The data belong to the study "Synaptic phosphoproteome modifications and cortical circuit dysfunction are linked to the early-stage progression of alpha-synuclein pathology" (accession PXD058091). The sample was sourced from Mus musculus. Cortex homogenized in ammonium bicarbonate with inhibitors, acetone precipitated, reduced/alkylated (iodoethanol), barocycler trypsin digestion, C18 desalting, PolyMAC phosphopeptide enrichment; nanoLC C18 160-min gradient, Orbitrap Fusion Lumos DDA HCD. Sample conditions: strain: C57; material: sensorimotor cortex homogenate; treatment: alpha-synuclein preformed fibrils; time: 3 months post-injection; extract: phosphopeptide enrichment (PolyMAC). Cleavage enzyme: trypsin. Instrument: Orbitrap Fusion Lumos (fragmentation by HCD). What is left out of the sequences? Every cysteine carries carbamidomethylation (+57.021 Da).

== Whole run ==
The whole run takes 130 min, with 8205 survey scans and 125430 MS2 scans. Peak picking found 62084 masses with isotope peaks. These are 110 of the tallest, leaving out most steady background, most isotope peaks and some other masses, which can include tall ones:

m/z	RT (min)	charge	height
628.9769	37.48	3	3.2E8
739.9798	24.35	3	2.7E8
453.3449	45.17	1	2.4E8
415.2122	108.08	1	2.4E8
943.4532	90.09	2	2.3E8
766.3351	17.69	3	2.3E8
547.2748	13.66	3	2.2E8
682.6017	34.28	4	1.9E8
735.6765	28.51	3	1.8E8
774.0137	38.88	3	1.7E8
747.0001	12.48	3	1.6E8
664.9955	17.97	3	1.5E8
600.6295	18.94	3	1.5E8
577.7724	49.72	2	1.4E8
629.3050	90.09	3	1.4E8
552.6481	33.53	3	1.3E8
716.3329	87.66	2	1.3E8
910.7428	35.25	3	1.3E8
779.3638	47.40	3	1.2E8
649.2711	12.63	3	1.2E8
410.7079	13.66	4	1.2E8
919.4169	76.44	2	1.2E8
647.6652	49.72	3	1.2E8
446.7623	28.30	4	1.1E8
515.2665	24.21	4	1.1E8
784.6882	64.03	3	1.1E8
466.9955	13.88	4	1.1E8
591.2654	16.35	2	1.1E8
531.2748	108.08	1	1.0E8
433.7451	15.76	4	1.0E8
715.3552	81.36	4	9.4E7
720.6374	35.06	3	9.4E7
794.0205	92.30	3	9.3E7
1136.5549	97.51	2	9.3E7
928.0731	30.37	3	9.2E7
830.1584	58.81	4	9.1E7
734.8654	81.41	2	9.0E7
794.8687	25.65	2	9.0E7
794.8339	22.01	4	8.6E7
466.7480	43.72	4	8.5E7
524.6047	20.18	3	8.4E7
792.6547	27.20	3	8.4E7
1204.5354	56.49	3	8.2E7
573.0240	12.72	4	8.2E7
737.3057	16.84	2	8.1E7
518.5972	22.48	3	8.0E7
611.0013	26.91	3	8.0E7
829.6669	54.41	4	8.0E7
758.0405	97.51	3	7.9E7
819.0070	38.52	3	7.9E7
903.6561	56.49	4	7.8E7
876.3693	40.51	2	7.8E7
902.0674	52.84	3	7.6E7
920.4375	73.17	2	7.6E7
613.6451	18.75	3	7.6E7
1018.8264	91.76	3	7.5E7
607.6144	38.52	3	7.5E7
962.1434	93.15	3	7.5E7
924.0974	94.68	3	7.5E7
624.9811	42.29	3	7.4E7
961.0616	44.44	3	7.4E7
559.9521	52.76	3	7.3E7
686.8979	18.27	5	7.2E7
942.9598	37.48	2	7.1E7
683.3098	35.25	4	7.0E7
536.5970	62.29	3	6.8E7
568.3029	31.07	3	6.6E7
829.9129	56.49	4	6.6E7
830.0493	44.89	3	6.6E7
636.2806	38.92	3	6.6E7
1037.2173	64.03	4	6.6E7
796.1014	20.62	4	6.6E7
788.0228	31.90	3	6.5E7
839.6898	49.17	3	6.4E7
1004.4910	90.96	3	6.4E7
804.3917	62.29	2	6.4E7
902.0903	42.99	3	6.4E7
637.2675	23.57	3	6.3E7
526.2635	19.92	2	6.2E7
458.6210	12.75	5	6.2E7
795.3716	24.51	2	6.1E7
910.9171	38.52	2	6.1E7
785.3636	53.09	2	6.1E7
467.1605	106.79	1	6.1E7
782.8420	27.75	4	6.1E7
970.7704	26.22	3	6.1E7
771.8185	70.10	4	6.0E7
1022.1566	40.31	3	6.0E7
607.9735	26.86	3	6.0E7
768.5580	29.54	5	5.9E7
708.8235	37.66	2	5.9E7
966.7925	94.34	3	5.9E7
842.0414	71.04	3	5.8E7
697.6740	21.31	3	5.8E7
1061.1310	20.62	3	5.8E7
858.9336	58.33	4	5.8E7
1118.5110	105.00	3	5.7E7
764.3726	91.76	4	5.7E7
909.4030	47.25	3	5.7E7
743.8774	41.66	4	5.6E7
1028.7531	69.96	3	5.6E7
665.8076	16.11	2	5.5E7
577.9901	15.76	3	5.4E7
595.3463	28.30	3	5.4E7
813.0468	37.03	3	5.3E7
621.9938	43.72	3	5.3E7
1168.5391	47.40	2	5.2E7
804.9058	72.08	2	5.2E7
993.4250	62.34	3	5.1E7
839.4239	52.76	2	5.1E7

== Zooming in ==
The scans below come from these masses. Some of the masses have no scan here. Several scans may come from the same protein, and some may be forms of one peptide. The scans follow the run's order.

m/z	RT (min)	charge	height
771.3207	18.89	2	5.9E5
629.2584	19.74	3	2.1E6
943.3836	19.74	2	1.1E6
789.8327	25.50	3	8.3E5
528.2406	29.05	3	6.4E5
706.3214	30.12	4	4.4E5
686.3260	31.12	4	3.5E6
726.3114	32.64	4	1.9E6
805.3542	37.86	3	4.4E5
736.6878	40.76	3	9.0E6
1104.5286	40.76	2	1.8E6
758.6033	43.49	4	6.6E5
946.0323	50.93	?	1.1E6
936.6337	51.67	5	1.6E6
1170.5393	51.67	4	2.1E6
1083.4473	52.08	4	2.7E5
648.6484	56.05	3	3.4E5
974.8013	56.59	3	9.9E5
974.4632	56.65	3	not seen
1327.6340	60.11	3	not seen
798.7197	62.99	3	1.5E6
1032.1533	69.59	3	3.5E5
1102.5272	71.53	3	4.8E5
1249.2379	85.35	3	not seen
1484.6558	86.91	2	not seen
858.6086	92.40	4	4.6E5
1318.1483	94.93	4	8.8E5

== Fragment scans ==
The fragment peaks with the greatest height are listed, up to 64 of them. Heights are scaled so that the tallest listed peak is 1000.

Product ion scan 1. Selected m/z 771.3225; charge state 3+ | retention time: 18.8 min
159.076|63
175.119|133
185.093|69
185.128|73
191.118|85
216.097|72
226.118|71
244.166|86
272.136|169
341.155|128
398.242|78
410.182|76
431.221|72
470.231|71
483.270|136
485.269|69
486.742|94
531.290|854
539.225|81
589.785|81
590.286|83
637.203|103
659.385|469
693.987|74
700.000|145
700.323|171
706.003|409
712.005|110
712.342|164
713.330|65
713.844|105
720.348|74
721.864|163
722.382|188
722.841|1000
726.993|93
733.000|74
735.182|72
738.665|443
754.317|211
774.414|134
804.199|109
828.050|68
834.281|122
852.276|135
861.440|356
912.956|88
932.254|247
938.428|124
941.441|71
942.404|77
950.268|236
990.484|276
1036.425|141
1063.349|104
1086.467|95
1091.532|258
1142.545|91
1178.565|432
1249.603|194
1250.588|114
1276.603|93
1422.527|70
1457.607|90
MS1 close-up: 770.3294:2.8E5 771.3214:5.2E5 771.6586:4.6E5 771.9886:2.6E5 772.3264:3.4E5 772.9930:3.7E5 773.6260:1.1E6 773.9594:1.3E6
Leading candidate: RDS[+79.9663]S[+79.9663]ESQLASTESDKPTTGR, 98%
Assigned peaks:
* 159.076 = AS internal
* 175.119 = y1
* 185.128 = LA internal
* 216.097 = SQ internal
* 272.136 = b2
* 341.155 = b3-H3PO4
* 431.221 = y8²⁺
* 486.742 = y9-H2O²⁺
* 531.290 = y5
* 589.785 = y11²⁺
* 590.286 = y11²⁺ isotope
* 637.203 = b5-H3PO4
* 659.385 = y6
* 735.182 = b5
* 738.665 = p-H3PO4³⁺
* 774.414 = y7
* 804.199 = b6-H2O
* 861.440 = y8
* 932.254 = b7-H2O
* 950.268 = b7
* 990.484 = y9
* 1063.349 = b8
* 1091.532 = y10
* 1178.565 = y11
* 1249.603 = y12

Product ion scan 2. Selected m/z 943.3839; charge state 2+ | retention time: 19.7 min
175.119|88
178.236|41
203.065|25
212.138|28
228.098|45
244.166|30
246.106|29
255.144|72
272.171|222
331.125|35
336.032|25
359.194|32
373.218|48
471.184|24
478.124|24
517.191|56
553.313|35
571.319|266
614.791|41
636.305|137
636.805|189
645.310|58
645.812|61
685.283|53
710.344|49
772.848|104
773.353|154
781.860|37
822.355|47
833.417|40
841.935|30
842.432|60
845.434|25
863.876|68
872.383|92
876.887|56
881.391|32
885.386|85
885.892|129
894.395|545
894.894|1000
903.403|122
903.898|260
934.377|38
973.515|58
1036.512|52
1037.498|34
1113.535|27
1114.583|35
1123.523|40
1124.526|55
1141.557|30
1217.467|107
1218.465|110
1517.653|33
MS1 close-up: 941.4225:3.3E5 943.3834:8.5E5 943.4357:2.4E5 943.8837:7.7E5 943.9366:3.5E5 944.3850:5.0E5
Leading candidate: AGDSADMSPCRS[+79.9663]PTTPR, 85%; or AGDSADMS[+79.9663]PCRSPTTPR, 5%
Assigned peaks (top candidate):
* 175.119 = y1
* 255.144 = y2-NH3
* 272.171 = y2
* 331.125 = b4
* 373.218 = y3
* 517.191 = b6
* 553.313 = y5-H2O
* 571.319 = y5
* 636.305 = y11-H3PO4²⁺
* 636.805 = y11-H3PO4²⁺ isotope
* 685.283 = y11²⁺
* 772.848 = y14-H3PO4²⁺
* 773.353 = y14-H3PO4²⁺ isotope
* 894.395 = p-H3PO4²⁺
* 894.894 = p-H3PO4²⁺ isotope
* 934.377 = p-H2O²⁺
* 1217.467 = b12-H3PO4
* 1218.465 = b12-H3PO4 isotope

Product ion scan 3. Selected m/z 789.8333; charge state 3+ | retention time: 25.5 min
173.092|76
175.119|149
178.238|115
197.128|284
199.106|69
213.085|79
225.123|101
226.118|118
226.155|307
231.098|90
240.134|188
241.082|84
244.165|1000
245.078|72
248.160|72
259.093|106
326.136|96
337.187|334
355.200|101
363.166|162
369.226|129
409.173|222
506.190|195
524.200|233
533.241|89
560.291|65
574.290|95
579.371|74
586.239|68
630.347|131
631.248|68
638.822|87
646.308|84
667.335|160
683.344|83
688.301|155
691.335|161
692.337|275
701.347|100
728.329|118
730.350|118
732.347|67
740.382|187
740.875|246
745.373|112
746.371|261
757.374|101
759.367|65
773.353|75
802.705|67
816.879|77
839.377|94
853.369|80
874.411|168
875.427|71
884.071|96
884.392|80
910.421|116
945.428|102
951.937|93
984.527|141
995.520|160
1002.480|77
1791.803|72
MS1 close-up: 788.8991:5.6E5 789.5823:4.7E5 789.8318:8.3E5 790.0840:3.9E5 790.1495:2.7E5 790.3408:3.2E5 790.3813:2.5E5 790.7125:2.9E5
Leading candidate: no reliable match

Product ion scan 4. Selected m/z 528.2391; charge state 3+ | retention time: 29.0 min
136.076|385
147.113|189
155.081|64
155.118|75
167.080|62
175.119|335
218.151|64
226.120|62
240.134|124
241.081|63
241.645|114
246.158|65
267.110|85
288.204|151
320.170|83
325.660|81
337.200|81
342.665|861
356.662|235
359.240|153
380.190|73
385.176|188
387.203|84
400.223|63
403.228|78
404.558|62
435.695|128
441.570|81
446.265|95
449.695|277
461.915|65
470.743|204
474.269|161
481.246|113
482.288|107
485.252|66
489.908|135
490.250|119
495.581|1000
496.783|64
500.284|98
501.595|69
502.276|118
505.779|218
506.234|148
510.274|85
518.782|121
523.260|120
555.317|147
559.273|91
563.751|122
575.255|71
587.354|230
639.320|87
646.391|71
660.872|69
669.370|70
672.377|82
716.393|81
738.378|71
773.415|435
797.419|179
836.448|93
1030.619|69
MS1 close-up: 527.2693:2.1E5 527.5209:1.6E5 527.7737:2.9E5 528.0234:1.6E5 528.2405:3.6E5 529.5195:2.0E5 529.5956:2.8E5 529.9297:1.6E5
Leading candidate: YRADS[+79.9663]HGELDLAR, 99%
Assigned peaks:
* 136.076 = imm. Y
* 175.119 = y1
* 246.158 = y2
* 320.170 = b2
* 356.662 = b6-H3PO4²⁺
* 359.240 = y3
* 385.176 = b7-H3PO4²⁺
* 449.695 = b8-H3PO4²⁺
* 474.269 = y4
* 490.250 = y9-H3PO4²⁺
* 495.581 = p-H3PO4³⁺
* 506.234 = b4
* 563.751 = b10-H3PO4²⁺
* 575.255 = b5-H3PO4
* 587.354 = y5
* 716.393 = y6
* 773.415 = y7

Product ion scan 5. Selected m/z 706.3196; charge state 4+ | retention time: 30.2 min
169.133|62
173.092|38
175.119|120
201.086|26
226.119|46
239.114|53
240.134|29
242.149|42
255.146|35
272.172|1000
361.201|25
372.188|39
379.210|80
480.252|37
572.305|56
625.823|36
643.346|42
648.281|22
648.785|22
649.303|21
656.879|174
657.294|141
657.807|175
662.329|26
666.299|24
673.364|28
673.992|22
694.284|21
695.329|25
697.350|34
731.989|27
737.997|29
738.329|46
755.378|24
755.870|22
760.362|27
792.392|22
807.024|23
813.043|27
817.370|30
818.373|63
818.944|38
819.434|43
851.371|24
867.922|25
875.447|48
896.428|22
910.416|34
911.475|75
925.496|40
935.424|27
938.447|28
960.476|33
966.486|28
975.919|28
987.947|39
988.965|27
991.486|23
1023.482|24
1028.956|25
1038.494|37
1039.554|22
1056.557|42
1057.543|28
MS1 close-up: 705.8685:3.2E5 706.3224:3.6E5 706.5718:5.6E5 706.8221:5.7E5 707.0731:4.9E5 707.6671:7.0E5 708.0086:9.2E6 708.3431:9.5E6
Leading candidate: LQHTGPADDGATRS[+79.9663]PSIDS[+79.9663]IQKDPR, 40%; or LQHTGPADDGATRS[+79.9663]PS[+79.9663]IDSIQKDPR, 30%; or LQHTGPADDGAT[+79.9663]RSPSIDS[+79.9663]IQKDPR, 5%; or another sequence or form, 25%
Assigned peaks (top candidate):
* 175.119 = y1
* 226.119 = GPA internal
* 242.149 = b2
* 255.146 = y2-NH3
* 272.172 = y2
* 361.201 = b3-H2O
* 372.188 = QKD internal
* 379.210 = b3
* 480.252 = b4
* 643.346 = y5
* 695.329 = b14-H3PO4²⁺
* 935.424 = b9

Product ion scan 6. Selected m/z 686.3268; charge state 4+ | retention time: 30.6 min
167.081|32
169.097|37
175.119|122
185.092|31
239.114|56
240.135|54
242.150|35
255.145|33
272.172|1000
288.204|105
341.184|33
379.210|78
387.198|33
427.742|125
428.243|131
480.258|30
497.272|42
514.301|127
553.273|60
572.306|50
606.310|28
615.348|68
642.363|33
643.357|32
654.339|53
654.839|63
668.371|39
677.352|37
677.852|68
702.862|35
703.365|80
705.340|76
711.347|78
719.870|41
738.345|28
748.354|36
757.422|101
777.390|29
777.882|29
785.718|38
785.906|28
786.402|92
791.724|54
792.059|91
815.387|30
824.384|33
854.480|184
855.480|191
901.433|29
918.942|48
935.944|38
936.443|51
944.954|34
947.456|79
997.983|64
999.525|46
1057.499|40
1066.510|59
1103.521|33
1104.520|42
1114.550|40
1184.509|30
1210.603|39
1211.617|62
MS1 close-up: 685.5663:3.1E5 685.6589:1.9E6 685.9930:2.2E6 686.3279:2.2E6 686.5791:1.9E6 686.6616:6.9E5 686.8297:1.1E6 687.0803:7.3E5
Leading candidate: LQHTGPADDGATRS[+79.9663]PSIDSIQKDPR, 60%; or LQHTGPADDGATRSPS[+79.9663]IDSIQKDPR, 20%; or LQHTGPADDGAT[+79.9663]RSPSIDSIQKDPR, 5%; or another sequence or form, 15%
Assigned peaks (top candidate):
* 175.119 = y1
* 242.150 = b2
* 255.145 = y2-NH3
* 272.172 = y2
* 341.184 = KDP internal
* 379.210 = b3
* 387.198 = y3
* 480.258 = b4
* 643.357 = y5
* 824.384 = b23³⁺
* 901.433 = b18-H3PO4²⁺
* 944.954 = b19-H3PO4²⁺
* 1103.521 = y20²⁺

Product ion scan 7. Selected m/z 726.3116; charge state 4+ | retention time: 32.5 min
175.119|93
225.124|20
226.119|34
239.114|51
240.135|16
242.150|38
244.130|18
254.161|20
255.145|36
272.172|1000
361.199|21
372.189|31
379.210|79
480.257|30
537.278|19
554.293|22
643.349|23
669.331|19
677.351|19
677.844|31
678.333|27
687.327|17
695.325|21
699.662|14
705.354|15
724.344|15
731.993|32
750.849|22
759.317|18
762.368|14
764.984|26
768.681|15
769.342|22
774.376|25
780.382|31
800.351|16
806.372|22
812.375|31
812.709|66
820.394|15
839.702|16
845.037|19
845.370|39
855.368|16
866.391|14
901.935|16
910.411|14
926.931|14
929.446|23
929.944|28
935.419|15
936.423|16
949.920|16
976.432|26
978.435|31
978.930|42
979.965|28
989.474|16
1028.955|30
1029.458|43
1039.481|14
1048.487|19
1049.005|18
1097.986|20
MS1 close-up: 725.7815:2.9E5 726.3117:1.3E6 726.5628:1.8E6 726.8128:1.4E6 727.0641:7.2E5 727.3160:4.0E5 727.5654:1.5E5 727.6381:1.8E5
Leading candidate: LQHTGPADDGATRS[+79.9663]PS[+79.9663]IDS[+79.9663]IQKDPR, 55%; or LQHTGPADDGAT[+79.9663]RS[+79.9663]PSIDS[+79.9663]IQKDPR, 15%; or LQHTGPADDGAT[+79.9663]RS[+79.9663]PS[+79.9663]IDSIQKDPR, 10%; or LQHTGPADDGAT[+79.9663]RSPS[+79.9663]IDS[+79.9663]IQKDPR, 5%
Assigned peaks (top candidate):
* 175.119 = y1
* 225.124 = b2-NH3
* 226.119 = GPA internal
* 239.114 = HT internal
* 242.150 = b2
* 244.130 = KD internal
* 254.161 = y2-H2O
* 255.145 = y2-NH3
* 272.172 = y2
* 361.199 = b3-H2O
* 372.189 = QKD internal
* 379.210 = b3
* 480.257 = b4
* 537.278 = b5
* 643.349 = y5
* 695.325 = b14-H3PO4²⁺
* 820.394 = b8
* 935.419 = b9
* 936.423 = b9 isotope

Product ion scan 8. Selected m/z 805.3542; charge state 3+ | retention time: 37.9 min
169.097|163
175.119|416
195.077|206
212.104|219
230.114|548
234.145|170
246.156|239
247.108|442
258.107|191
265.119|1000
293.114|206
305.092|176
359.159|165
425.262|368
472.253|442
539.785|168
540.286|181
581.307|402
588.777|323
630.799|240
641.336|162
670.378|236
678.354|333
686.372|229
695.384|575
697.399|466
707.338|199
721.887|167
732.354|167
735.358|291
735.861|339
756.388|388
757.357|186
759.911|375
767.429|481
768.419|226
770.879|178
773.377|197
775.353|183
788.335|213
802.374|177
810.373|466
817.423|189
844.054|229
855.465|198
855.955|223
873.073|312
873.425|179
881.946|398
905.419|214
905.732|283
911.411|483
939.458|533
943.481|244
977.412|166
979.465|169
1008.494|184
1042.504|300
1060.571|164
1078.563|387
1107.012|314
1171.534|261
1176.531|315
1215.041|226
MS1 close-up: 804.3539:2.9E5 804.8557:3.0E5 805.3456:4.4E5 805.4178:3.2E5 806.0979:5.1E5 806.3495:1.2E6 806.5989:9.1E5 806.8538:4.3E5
Leading candidate: TQESCGIAPLT[+79.9663]PSQS[+79.9663]PKPEAR, 75%; or TQESCGIAPLT[+79.9663]PS[+79.9663]QSPKPEAR, 10%; or another sequence or form, 15%
Assigned peaks (top candidate):
* 175.119 = y1
* 212.104 = b2-H2O
* 230.114 = b2
* 246.156 = y2
* 305.092 = SCG internal
* 359.159 = b3
* 472.253 = y4
* 539.785 = y10-H3PO4²⁺
* 540.286 = y10-H3PO4²⁺ isotope
* 588.777 = y10²⁺
* 697.399 = y6
* 735.358 = y13-H3PO4²⁺
* 735.861 = y13-H3PO4²⁺ isotope
* 770.879 = y14-H3PO4²⁺
* 775.353 = y13-H2O²⁺
* 979.465 = y18-H3PO4²⁺
* 1078.563 = y10-H3PO4
* 1176.531 = y10

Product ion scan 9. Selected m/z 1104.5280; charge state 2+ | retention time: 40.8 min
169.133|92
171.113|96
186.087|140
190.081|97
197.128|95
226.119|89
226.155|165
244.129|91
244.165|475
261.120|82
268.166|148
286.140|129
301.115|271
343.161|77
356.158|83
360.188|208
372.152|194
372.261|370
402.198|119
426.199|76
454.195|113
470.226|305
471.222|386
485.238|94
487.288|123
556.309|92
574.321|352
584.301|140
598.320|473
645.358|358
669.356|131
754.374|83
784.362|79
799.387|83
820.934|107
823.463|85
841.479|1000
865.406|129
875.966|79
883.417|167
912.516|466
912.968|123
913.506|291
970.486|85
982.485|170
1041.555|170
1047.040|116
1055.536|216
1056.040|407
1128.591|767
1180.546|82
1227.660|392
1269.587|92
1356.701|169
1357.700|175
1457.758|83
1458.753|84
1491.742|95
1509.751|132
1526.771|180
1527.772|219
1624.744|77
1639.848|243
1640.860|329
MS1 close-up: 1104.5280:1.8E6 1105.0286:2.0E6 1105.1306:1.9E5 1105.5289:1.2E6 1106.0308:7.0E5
Leading candidate: VADGQIS[+79.9663]TEVSEAPVASDKPK, 95%
Assigned peaks:
* 169.133 = PV-CO internal
* 171.113 = b2
* 186.087 = GQ internal
* 197.128 = PV internal
* 226.155 = y2-H2O
* 244.129 = DK internal
* 244.165 = y2
* 268.166 = APV internal
* 286.140 = b3
* 301.115 = DGQ internal
* 343.161 = b4
* 372.152 = ADGQ internal
* 372.261 = y3
* 402.198 = ASDK internal
* 454.195 = b5-NH3
* 470.226 = PVASD internal
* 471.222 = b5
* 487.288 = y4
* 556.309 = y5-H2O
* 574.321 = y5
* 584.301 = b6
* 598.320 = PVASDK internal
* 645.358 = y6
* 754.374 = b8-H3PO4
* 823.463 = y8-H2O
* 841.479 = y8
* 883.417 = b9-H3PO4
* 912.516 = y9
* 912.968 = y18-H3PO4²⁺
* 970.486 = y19-H3PO4²⁺
* 982.485 = b10-H3PO4
* 1041.555 = y10
* 1055.536 = p-H3PO4²⁺
* 1056.040 = p-H3PO4²⁺ isotope
* 1128.591 = y11
* 1227.660 = y12
* 1269.587 = b13-H3PO4
* 1356.701 = y13
* 1357.700 = y13 isotope
* 1457.758 = y14
* 1458.753 = y14 isotope
* 1526.771 = y15-H3PO4
* 1527.772 = y15-H3PO4 isotope
* 1624.744 = y15
* 1639.848 = y16-H3PO4
* 1640.860 = y16-H3PO4 isotope

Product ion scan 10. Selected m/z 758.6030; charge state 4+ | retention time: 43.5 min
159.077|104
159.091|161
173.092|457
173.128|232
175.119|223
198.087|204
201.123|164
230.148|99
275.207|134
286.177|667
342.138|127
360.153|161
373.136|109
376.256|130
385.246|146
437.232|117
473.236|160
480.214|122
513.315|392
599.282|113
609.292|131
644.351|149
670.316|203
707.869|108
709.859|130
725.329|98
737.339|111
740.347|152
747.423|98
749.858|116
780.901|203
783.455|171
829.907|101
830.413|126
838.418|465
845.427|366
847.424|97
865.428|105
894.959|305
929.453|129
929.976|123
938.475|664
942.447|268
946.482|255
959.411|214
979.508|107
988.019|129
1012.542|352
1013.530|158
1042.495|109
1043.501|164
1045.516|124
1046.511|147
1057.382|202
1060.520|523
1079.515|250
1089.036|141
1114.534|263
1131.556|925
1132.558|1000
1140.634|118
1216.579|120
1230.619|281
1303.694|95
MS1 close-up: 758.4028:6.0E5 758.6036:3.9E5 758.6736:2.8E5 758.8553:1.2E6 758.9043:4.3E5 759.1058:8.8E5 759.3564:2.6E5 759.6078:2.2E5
Leading candidate: TGSNIS[+79.9663]GASSDVSLDEQYKHQLEETKK, 90%; or TGS[+79.9663]NISGASSDVSLDEQYKHQLEETKK, 5%
Assigned peaks (top candidate):
* 159.077 = b2
* 173.128 = SL-CO internal
* 201.123 = SL internal
* 230.148 = TK internal
* 275.207 = y2
* 342.138 = b4-H2O
* 360.153 = b4
* 373.136 = DEQ internal
* 376.256 = y3
* 473.236 = b5
* 599.282 = b7-H3PO4
* 670.316 = b8-H3PO4
* 707.869 = y11-NH3²⁺
* 747.423 = y6
* 780.901 = y12²⁺
* 829.907 = y13-NH3²⁺
* 830.413 = y13-NH3²⁺ isotope
* 838.418 = y13²⁺
* 894.959 = y14²⁺
* 938.475 = y15²⁺
* 959.411 = b11-H3PO4
* 979.508 = y16-NH3²⁺
* 988.019 = y16²⁺
* 1012.542 = y8
* 1045.516 = y17²⁺
* 1057.382 = b11
* 1089.036 = y18²⁺
* 1132.558 = y19²⁺
* 1140.634 = y9
* 1303.694 = y10

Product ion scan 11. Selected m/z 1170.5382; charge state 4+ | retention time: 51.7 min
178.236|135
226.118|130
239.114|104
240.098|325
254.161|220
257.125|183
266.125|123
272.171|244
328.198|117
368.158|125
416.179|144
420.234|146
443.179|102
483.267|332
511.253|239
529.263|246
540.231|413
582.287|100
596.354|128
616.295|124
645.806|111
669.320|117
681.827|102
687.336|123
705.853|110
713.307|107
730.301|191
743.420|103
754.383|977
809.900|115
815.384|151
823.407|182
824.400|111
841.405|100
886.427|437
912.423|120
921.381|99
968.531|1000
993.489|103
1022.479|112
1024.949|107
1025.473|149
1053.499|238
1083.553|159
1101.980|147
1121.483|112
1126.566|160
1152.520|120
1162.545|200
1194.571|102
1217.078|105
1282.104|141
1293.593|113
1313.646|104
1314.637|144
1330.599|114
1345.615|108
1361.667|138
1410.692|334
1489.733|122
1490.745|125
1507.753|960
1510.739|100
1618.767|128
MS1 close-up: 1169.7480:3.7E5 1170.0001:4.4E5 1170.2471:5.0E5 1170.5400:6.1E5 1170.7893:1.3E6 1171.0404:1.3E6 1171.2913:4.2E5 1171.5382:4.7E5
Leading candidate: DGDKLSAGAAPS[+79.9663]EESPERPVEPTEEQQQQPPTEDPQFLHQAK selected as M+1, 90%
Assigned peaks:
* 226.118 = QP internal
* 254.161 = RP internal
* 257.125 = QQ internal
* 266.125 = HQ internal
* 328.198 = y3-H2O
* 416.179 = b4
* 443.179 = EESP internal
* 483.267 = y4
* 511.253 = b5-H2O
* 529.263 = b5
* 540.231 = PPTED internal
* 596.354 = y5
* 616.295 = b6
* 669.320 = b7-H2O
* 687.336 = b7
* 705.853 = y12²⁺
* 713.307 = PTEEQQ internal
* 743.420 = y6
* 754.383 = y13²⁺
* 809.900 = y14-NH3²⁺
* 815.384 = b9
* 886.427 = b10
* 968.531 = y8
* 1083.553 = y9
* 1101.980 = b21²⁺
* 1313.646 = y11
* 1410.692 = y12
* 1489.733 = y13-H2O
* 1490.745 = y13-NH3
* 1507.753 = y13
* 1618.767 = y14-NH3

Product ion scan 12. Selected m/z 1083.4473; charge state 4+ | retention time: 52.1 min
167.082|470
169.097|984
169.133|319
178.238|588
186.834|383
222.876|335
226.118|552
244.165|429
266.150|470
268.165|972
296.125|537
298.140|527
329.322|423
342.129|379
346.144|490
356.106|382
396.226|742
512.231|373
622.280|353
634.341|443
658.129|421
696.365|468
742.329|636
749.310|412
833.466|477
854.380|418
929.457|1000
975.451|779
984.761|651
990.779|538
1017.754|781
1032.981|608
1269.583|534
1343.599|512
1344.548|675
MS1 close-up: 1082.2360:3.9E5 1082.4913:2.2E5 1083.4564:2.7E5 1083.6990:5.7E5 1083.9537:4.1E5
Leading candidate: not identified

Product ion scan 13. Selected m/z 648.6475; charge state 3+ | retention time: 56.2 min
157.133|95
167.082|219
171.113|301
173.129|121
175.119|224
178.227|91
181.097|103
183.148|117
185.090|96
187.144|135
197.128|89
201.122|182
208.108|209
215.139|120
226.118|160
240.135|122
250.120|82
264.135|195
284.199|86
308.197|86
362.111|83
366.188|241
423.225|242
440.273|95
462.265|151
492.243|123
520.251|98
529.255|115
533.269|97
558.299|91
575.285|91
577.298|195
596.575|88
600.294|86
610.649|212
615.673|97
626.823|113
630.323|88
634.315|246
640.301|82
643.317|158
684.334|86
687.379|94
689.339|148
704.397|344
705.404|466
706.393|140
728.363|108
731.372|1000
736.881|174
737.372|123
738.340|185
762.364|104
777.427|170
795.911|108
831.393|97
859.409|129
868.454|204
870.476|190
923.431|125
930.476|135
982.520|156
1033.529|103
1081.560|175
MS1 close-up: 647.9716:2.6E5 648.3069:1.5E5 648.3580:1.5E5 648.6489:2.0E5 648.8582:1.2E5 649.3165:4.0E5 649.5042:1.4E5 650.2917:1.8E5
Leading candidate: VALPSPPS[+79.9663]PSAQPGDSSLR selected as M+1, 75%; or VALPSPPSPS[+79.9663]AQPGDSSLR selected as M+1, 15%; or VALPS[+79.9663]PPSPSAQPGDSSLR selected as M+1, 5%
Assigned peaks (top candidate):
* 171.113 = b2
* 175.119 = y1
* 284.199 = b3
* 362.111 = PPS[+79.9663] internal
* 366.188 = y7²⁺
* 462.265 = y4
* 577.298 = y5
* 634.315 = y6
* 689.339 = y14-H3PO4²⁺
* 731.372 = y7
* 738.340 = y14²⁺
* 930.476 = y9

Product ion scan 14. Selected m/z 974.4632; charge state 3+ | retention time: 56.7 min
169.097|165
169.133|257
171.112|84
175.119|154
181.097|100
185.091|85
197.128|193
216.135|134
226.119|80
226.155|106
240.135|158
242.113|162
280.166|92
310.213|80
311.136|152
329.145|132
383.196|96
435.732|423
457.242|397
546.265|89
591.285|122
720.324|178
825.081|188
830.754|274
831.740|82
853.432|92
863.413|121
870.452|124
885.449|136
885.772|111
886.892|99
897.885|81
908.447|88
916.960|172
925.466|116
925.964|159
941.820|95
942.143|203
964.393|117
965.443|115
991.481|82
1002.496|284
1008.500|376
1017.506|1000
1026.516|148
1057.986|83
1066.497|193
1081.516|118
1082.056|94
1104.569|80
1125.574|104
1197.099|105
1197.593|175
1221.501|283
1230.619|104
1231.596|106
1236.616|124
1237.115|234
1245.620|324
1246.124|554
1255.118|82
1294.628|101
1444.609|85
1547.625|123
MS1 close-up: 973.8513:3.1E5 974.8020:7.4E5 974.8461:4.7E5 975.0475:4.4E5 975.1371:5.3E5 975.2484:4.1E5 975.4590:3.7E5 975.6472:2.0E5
Leading candidate: GLYPGSSKPSPIYISSYSS[+79.9663]PAREQNR, 85%; or another sequence or form, 15%
Assigned peaks:
* 171.112 = b2
* 175.119 = y1
* 242.113 = PGS internal
* 329.145 = PGSS internal
* 435.732 = y7²⁺
* 457.242 = PGSSK internal
* 546.265 = y4
* 853.432 = y7-NH3
* 863.413 = y23³⁺
* 870.452 = y7
* 925.466 = y16-H3PO4²⁺
* 925.964 = y16-H3PO4²⁺ isotope
* 941.820 = p-H3PO4³⁺
* 965.443 = y16-H2O²⁺
* 1017.506 = y18-H3PO4²⁺
* 1026.516 = y9-H3PO4
* 1057.986 = y18-NH3²⁺
* 1066.497 = y18²⁺
* 1197.099 = y22-H3PO4²⁺
* 1197.593 = y22-H3PO4²⁺ isotope
* 1245.620 = y23-H3PO4²⁺
* 1246.124 = y23-H3PO4²⁺ isotope
* 1294.628 = y23²⁺
* 1444.609 = y12-NH3

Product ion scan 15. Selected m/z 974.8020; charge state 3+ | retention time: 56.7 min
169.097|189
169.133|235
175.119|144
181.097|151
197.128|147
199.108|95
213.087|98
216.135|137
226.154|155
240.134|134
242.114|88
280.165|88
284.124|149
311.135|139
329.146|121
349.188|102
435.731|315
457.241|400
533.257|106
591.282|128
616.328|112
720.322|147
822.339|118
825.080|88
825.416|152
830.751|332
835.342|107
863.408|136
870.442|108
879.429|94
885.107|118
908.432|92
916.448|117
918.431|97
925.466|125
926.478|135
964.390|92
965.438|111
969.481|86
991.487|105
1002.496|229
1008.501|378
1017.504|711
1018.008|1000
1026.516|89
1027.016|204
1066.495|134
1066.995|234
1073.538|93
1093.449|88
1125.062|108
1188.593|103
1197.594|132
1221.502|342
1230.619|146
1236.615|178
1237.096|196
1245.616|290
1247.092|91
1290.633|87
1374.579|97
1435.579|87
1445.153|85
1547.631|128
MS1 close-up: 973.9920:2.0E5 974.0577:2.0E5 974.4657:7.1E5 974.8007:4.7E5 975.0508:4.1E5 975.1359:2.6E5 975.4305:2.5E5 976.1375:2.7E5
Leading candidate: GLYPGSSKPSPIYISSYSS[+79.9663]PAREQNR selected as M+1, 75%; or GLYPGSSKPSPIYISSYS[+79.9663]SPAREQNR selected as M+1, 10%; or another sequence or form, 15%
Assigned peaks (top candidate):
* 175.119 = y1
* 242.114 = PGS internal
* 329.146 = PGSS internal
* 435.731 = y7²⁺
* 457.241 = PGSSK internal
* 863.408 = y23³⁺
* 925.466 = y16-H3PO4²⁺
* 965.438 = y16-H2O²⁺
* 1017.504 = y18-H3PO4²⁺
* 1018.008 = y18-H3PO4²⁺ isotope
* 1026.516 = y9-H3PO4
* 1066.495 = y18²⁺
* 1066.995 = y18²⁺ isotope
* 1125.062 = y20-H3PO4²⁺
* 1245.616 = y23-H3PO4²⁺
* 1374.579 = y11

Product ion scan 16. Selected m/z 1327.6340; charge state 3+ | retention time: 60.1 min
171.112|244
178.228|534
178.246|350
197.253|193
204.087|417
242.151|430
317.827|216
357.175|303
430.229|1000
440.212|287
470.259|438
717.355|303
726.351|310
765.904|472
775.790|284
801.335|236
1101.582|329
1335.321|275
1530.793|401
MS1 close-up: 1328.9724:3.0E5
Leading candidate: IGALDLTNSSSSSSPTTTTHS[+79.9663]PAASPPPHTAVLESAPADK, 10%; or IGALDLTNSSSSSSPTTTTHSPAAS[+79.9663]PPPHTAVLESAPADK, 10%; or IGALDLTNSSSSSS[+79.9663]PTTTTHSPAASPPPHTAVLESAPADK, 10%; or another sequence or form, 70%
Assigned peaks (top candidate):
* 171.112 = b2
* 242.151 = b3
* 357.175 = GALD internal
* 430.229 = y4
* 470.259 = b5
* 717.355 = y7
* 1101.582 = y11

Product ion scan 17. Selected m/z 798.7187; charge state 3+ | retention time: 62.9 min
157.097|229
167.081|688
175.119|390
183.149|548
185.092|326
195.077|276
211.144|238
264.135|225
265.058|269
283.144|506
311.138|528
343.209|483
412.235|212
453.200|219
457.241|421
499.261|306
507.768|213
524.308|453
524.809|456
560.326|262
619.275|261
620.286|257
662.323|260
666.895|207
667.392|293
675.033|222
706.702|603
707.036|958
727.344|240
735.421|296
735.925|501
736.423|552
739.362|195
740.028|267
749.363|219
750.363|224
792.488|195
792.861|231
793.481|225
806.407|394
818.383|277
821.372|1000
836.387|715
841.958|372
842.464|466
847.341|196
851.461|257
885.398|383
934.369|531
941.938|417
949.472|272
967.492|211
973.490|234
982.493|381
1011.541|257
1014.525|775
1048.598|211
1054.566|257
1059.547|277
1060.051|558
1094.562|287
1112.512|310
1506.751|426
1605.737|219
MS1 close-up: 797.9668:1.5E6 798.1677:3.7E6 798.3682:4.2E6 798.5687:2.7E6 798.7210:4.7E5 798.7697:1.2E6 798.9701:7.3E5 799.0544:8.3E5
Leading candidate: GLYPGSSKPSPIYISSYSS[+79.9663]PAR, 80%; or GLYPGSSKPSPIYISSYS[+79.9663]SPAR, 5%
Assigned peaks (top candidate):
* 175.119 = y1
* 343.209 = y3
* 412.235 = y4-H3PO4
* 499.261 = y5-H3PO4
* 662.323 = b7
* 749.363 = y7-H3PO4
* 836.387 = y8-H3PO4
* 847.341 = y7
* 934.369 = y8
* 949.472 = y9-H3PO4
* 1112.512 = y20²⁺
* 1506.751 = y14-H3PO4

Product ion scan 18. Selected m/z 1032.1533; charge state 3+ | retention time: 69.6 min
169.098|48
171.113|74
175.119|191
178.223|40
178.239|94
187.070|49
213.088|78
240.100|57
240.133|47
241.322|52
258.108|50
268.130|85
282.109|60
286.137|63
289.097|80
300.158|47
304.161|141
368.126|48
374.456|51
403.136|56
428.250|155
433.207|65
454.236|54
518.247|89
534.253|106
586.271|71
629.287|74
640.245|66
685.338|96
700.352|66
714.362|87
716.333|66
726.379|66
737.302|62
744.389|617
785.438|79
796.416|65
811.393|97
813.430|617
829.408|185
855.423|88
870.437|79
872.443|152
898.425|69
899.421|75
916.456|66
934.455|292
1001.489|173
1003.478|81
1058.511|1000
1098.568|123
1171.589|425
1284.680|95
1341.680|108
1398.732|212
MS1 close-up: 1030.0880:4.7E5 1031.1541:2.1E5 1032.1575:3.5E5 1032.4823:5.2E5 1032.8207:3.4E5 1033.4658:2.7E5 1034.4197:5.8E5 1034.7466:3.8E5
Leading candidate: KPSLCQVPSTS[+79.9663]STDGAGGLLGEQPLTEER, 35%; or KPSLCQVPSTSS[+79.9663]TDGAGGLLGEQPLTEER, 30%; or KPSLCQVPSTSST[+79.9663]DGAGGLLGEQPLTEER, 20%; or KPSLCQVPS[+79.9663]TSSTDGAGGLLGEQPLTEER, 5%
Assigned peaks (top candidate):
* 171.113 = GL internal
* 175.119 = y1
* 187.070 = GE internal
* 240.100 = EQ-H2O internal
* 258.108 = EQ internal
* 289.097 = CQ internal
* 300.158 = LGE internal
* 304.161 = y2
* 433.207 = y3
* 534.253 = y4
* 685.338 = PSLCQV internal
* 714.362 = b6
* 726.379 = y6-H2O
* 744.389 = y6
* 785.438 = a7
* 813.430 = b7
* 855.423 = y7-NH3
* 872.443 = y7
* 1001.489 = y8
* 1058.511 = y9
* 1098.568 = b10
* 1171.589 = y10
* 1284.680 = y11
* 1398.732 = y13

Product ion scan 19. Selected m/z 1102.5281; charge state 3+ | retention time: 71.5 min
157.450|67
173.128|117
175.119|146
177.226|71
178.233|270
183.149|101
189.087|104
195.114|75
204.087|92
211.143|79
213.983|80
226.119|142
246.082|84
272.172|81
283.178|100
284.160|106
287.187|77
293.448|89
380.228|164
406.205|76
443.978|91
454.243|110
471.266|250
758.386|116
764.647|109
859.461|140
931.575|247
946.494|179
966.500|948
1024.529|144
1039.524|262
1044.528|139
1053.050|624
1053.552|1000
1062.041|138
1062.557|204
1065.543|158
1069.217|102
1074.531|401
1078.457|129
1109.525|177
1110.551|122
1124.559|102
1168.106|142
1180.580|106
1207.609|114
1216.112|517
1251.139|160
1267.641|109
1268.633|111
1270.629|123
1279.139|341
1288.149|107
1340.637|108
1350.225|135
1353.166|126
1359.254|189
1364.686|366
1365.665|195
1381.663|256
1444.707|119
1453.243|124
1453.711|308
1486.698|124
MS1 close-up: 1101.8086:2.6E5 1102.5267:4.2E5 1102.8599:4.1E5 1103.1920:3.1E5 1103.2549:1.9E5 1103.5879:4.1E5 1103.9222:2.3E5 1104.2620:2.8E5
Leading candidate: TSLGSGFGS[+79.9663]PSVTDSRPLNPSAYSSSTLPAQR selected as M+1, 65%; or TSLGS[+79.9663]GFGSPSVTDSRPLNPSAYSSSTLPAQR selected as M+1, 20%; or another sequence or form, 15%
Assigned peaks (top candidate):
* 175.119 = y1
* 189.087 = b2
* 284.160 = b3-H2O
* 454.243 = y4-NH3
* 471.266 = y4
* 859.461 = y8
* 946.494 = y9
* 966.500 = y18²⁺
* 1065.543 = y20-H2O²⁺
* 1074.531 = y20²⁺
* 1180.580 = y11
* 1207.609 = y23-NH3²⁺
* 1216.112 = y23²⁺
* 1267.641 = y12
* 1268.633 = y12 isotope
* 1279.139 = y25-H3PO4²⁺
* 1364.686 = y13

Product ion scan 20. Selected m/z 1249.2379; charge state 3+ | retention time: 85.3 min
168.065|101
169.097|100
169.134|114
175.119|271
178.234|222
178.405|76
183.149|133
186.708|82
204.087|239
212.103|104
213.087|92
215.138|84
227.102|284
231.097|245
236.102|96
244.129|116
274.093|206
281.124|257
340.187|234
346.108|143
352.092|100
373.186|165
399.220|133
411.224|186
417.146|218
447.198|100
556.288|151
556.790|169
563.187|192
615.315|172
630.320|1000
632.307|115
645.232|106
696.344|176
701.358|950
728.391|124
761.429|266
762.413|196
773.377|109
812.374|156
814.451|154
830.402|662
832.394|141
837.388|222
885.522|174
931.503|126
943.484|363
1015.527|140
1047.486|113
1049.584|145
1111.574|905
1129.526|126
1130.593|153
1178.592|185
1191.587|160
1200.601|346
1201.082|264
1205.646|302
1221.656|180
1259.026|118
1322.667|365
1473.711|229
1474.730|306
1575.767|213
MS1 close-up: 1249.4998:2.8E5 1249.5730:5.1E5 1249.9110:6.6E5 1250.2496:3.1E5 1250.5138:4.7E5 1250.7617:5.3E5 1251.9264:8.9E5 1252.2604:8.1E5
Leading candidate: GFPELALGTQDAGSEGAADDVAPSS[+79.9663]PNPALEAPTQER, 80%; or GFPELALGTQDAGSEGAADDVAPS[+79.9663]SPNPALEAPTQER, 10%
Assigned peaks (top candidate):
* 169.097 = AP internal
* 175.119 = y1
* 212.103 = PN internal
* 227.102 = PE internal
* 340.187 = PEL internal
* 352.092 = PSS[+79.9663] internal
* 411.224 = PELA internal
* 556.288 = y10²⁺
* 556.790 = y10²⁺ isotope
* 563.187 = PSS[+79.9663]PN internal
* 615.315 = b6
* 630.320 = y5
* 696.344 = y13-H3PO4²⁺
* 701.358 = y6
* 728.391 = b7
* 830.402 = y7
* 837.388 = y15²⁺
* 943.484 = y8
* 1111.574 = y10
* 1200.601 = b12
* 1322.667 = y12
* 1575.767 = y15-H3PO4

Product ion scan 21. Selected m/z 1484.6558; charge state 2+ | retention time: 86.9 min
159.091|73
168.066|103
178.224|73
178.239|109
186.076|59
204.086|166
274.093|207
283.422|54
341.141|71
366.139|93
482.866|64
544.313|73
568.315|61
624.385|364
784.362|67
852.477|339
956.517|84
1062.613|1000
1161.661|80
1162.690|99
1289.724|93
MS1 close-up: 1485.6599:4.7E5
Leading candidate: GSWDSQQDGSGYES[+79.9663]DGAVPLPMPGPVVR, 20%; or GSWDSQQDGS[+79.9663]GYESDGAVPLPMPGPVVR, 10%; or GSWDS[+79.9663]QQDGSGYESDGAVPLPMPGPVVR, 10%; or GS[+79.9663]WDSQQDGSGYESDGAVPLPMPGPVVR, 10%; or another sequence or form, 50%
Assigned peaks (top candidate):
* 159.091 = imm. W
* 624.385 = y6
* 852.477 = y8
* 1062.613 = y10
* 1161.661 = y11
* 1289.724 = y13

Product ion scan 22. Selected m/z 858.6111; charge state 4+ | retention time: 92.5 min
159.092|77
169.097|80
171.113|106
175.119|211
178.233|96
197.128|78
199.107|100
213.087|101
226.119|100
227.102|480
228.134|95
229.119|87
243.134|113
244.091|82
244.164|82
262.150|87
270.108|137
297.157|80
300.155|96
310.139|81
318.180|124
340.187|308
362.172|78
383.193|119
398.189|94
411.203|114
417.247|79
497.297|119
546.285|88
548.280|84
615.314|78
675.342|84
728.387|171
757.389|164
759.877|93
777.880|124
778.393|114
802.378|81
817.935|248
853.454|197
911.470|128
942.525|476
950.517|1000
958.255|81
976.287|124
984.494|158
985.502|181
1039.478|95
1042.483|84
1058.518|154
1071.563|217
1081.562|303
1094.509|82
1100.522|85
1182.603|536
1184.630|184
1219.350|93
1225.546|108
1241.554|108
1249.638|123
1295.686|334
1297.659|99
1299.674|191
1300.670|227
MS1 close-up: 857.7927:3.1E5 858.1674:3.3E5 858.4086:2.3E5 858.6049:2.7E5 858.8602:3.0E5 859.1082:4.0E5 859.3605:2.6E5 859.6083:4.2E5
Leading candidate: GDMS[+79.9663]DEDDENEFFDAPEIITMPENLGHKR, 90%
Assigned peaks:
* 175.119 = y1
* 340.187 = PEI internal
* 497.297 = y4
* 817.935 = y14²⁺
* 853.454 = y7
* 950.517 = y8
* 976.287 = b9-H3PO4
* 984.494 = y17²⁺
* 1081.562 = y9
* 1182.603 = y10
* 1219.350 = b11-H3PO4
* 1295.686 = y11
Probably mixed in: AVFVDLEPTVIDEIR (2+), giving b2 171.113, b3 318.180, b4 417.247, y8 942.525, b10 1071.563, b12 1299.674

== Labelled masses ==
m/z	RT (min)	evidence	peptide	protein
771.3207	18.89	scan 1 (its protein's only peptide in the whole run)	RDS[+79.9663]S[+79.9663]ESQLASTESDKPTTGR	Ark2n (rests on one peptide)
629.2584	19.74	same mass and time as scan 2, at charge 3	AGDSADMSPCRS[+79.9663]PTTPR (site uncertain)	Rasgrf2
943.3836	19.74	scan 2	AGDSADMSPCRS[+79.9663]PTTPR (site uncertain)	Rasgrf2
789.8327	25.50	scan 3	no label	-
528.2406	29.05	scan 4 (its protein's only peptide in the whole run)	YRADS[+79.9663]HGELDLAR	Acot1 (or a close relative) (rests on one peptide)
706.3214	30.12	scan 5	LQHTGPADDGATRS[+79.9663]PSIDS[+79.9663]IQKDPR (only a guess)	Pkp4, if the peptide is right
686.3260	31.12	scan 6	LQHTGPADDGATRS[+79.9663]PSIDSIQKDPR (site uncertain)	Pkp4
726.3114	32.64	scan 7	LQHTGPADDGATRS[+79.9663]PS[+79.9663]IDS[+79.9663]IQKDPR (site uncertain)	Pkp4
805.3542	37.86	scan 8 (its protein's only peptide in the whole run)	TQESCGIAPLT[+79.9663]PSQS[+79.9663]PKPEAR (site uncertain)	Hspa12b (rests on one peptide)
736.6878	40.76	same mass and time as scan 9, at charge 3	VADGQIS[+79.9663]TEVSEAPVASDKPK	Slc6a1
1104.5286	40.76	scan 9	VADGQIS[+79.9663]TEVSEAPVASDKPK	Slc6a1
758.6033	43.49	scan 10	TGSNIS[+79.9663]GASSDVSLDEQYKHQLEETKK (site uncertain)	Osbp
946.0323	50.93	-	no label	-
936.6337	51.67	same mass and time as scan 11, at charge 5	DGDKLSAGAAPS[+79.9663]EESPERPVEPTEEQQQQPPTEDPQFLHQAK selected as M+1	-
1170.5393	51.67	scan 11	DGDKLSAGAAPS[+79.9663]EESPERPVEPTEEQQQQPPTEDPQFLHQAK selected as M+1	-
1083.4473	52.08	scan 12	no label	-
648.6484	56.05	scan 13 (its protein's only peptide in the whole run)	VALPSPPS[+79.9663]PSAQPGDSSLR selected as M+1 (site uncertain)	Sorcs1 (rests on one peptide)
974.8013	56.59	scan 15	GLYPGSSKPSPIYISSYSS[+79.9663]PAREQNR selected as M+1 (site uncertain)	Pkp4
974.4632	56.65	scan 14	GLYPGSSKPSPIYISSYSS[+79.9663]PAREQNR	Pkp4
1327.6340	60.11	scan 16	IGALDLTNSSSSSSPTTTTHS[+79.9663]PAASPPPHTAVLESAPADK (only a guess)	Rasgrf2, if the peptide is right
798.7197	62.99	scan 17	GLYPGSSKPSPIYISSYSS[+79.9663]PAR (site uncertain)	Pkp4
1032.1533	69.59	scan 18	KPSLCQVPSTS[+79.9663]STDGAGGLLGEQPLTEER (site uncertain)	Arhgap39
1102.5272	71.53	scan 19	TSLGSGFGS[+79.9663]PSVTDSRPLNPSAYSSSTLPAQR selected as M+1 (site uncertain)	Pkp4
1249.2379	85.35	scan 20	GFPELALGTQDAGSEGAADDVAPSS[+79.9663]PNPALEAPTQER (site uncertain)	Plch2
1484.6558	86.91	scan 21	GSWDSQQDGSGYES[+79.9663]DGAVPLPMPGPVVR (only a guess)	Arhgap39, if the peptide is right
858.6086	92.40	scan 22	GDMS[+79.9663]DEDDENEFFDAPEIITMPENLGHKR	Osbp
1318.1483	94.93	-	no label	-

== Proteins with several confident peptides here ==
- Scans 6, 7, 14, 15, 17 and 19: 4 peptides of Plakophilin-4 (Pkp4, Q68FH0). These scans cover residues 238-269, 496-520 and 1081-1106 of its 1190 residues. Scan 5 may belong here too.
- Scans 10 and 22: 2 peptides of Oxysterol-binding protein 1 (Osbp, Q3B7Z2). These scans cover residues 346-401 of its 805 residues.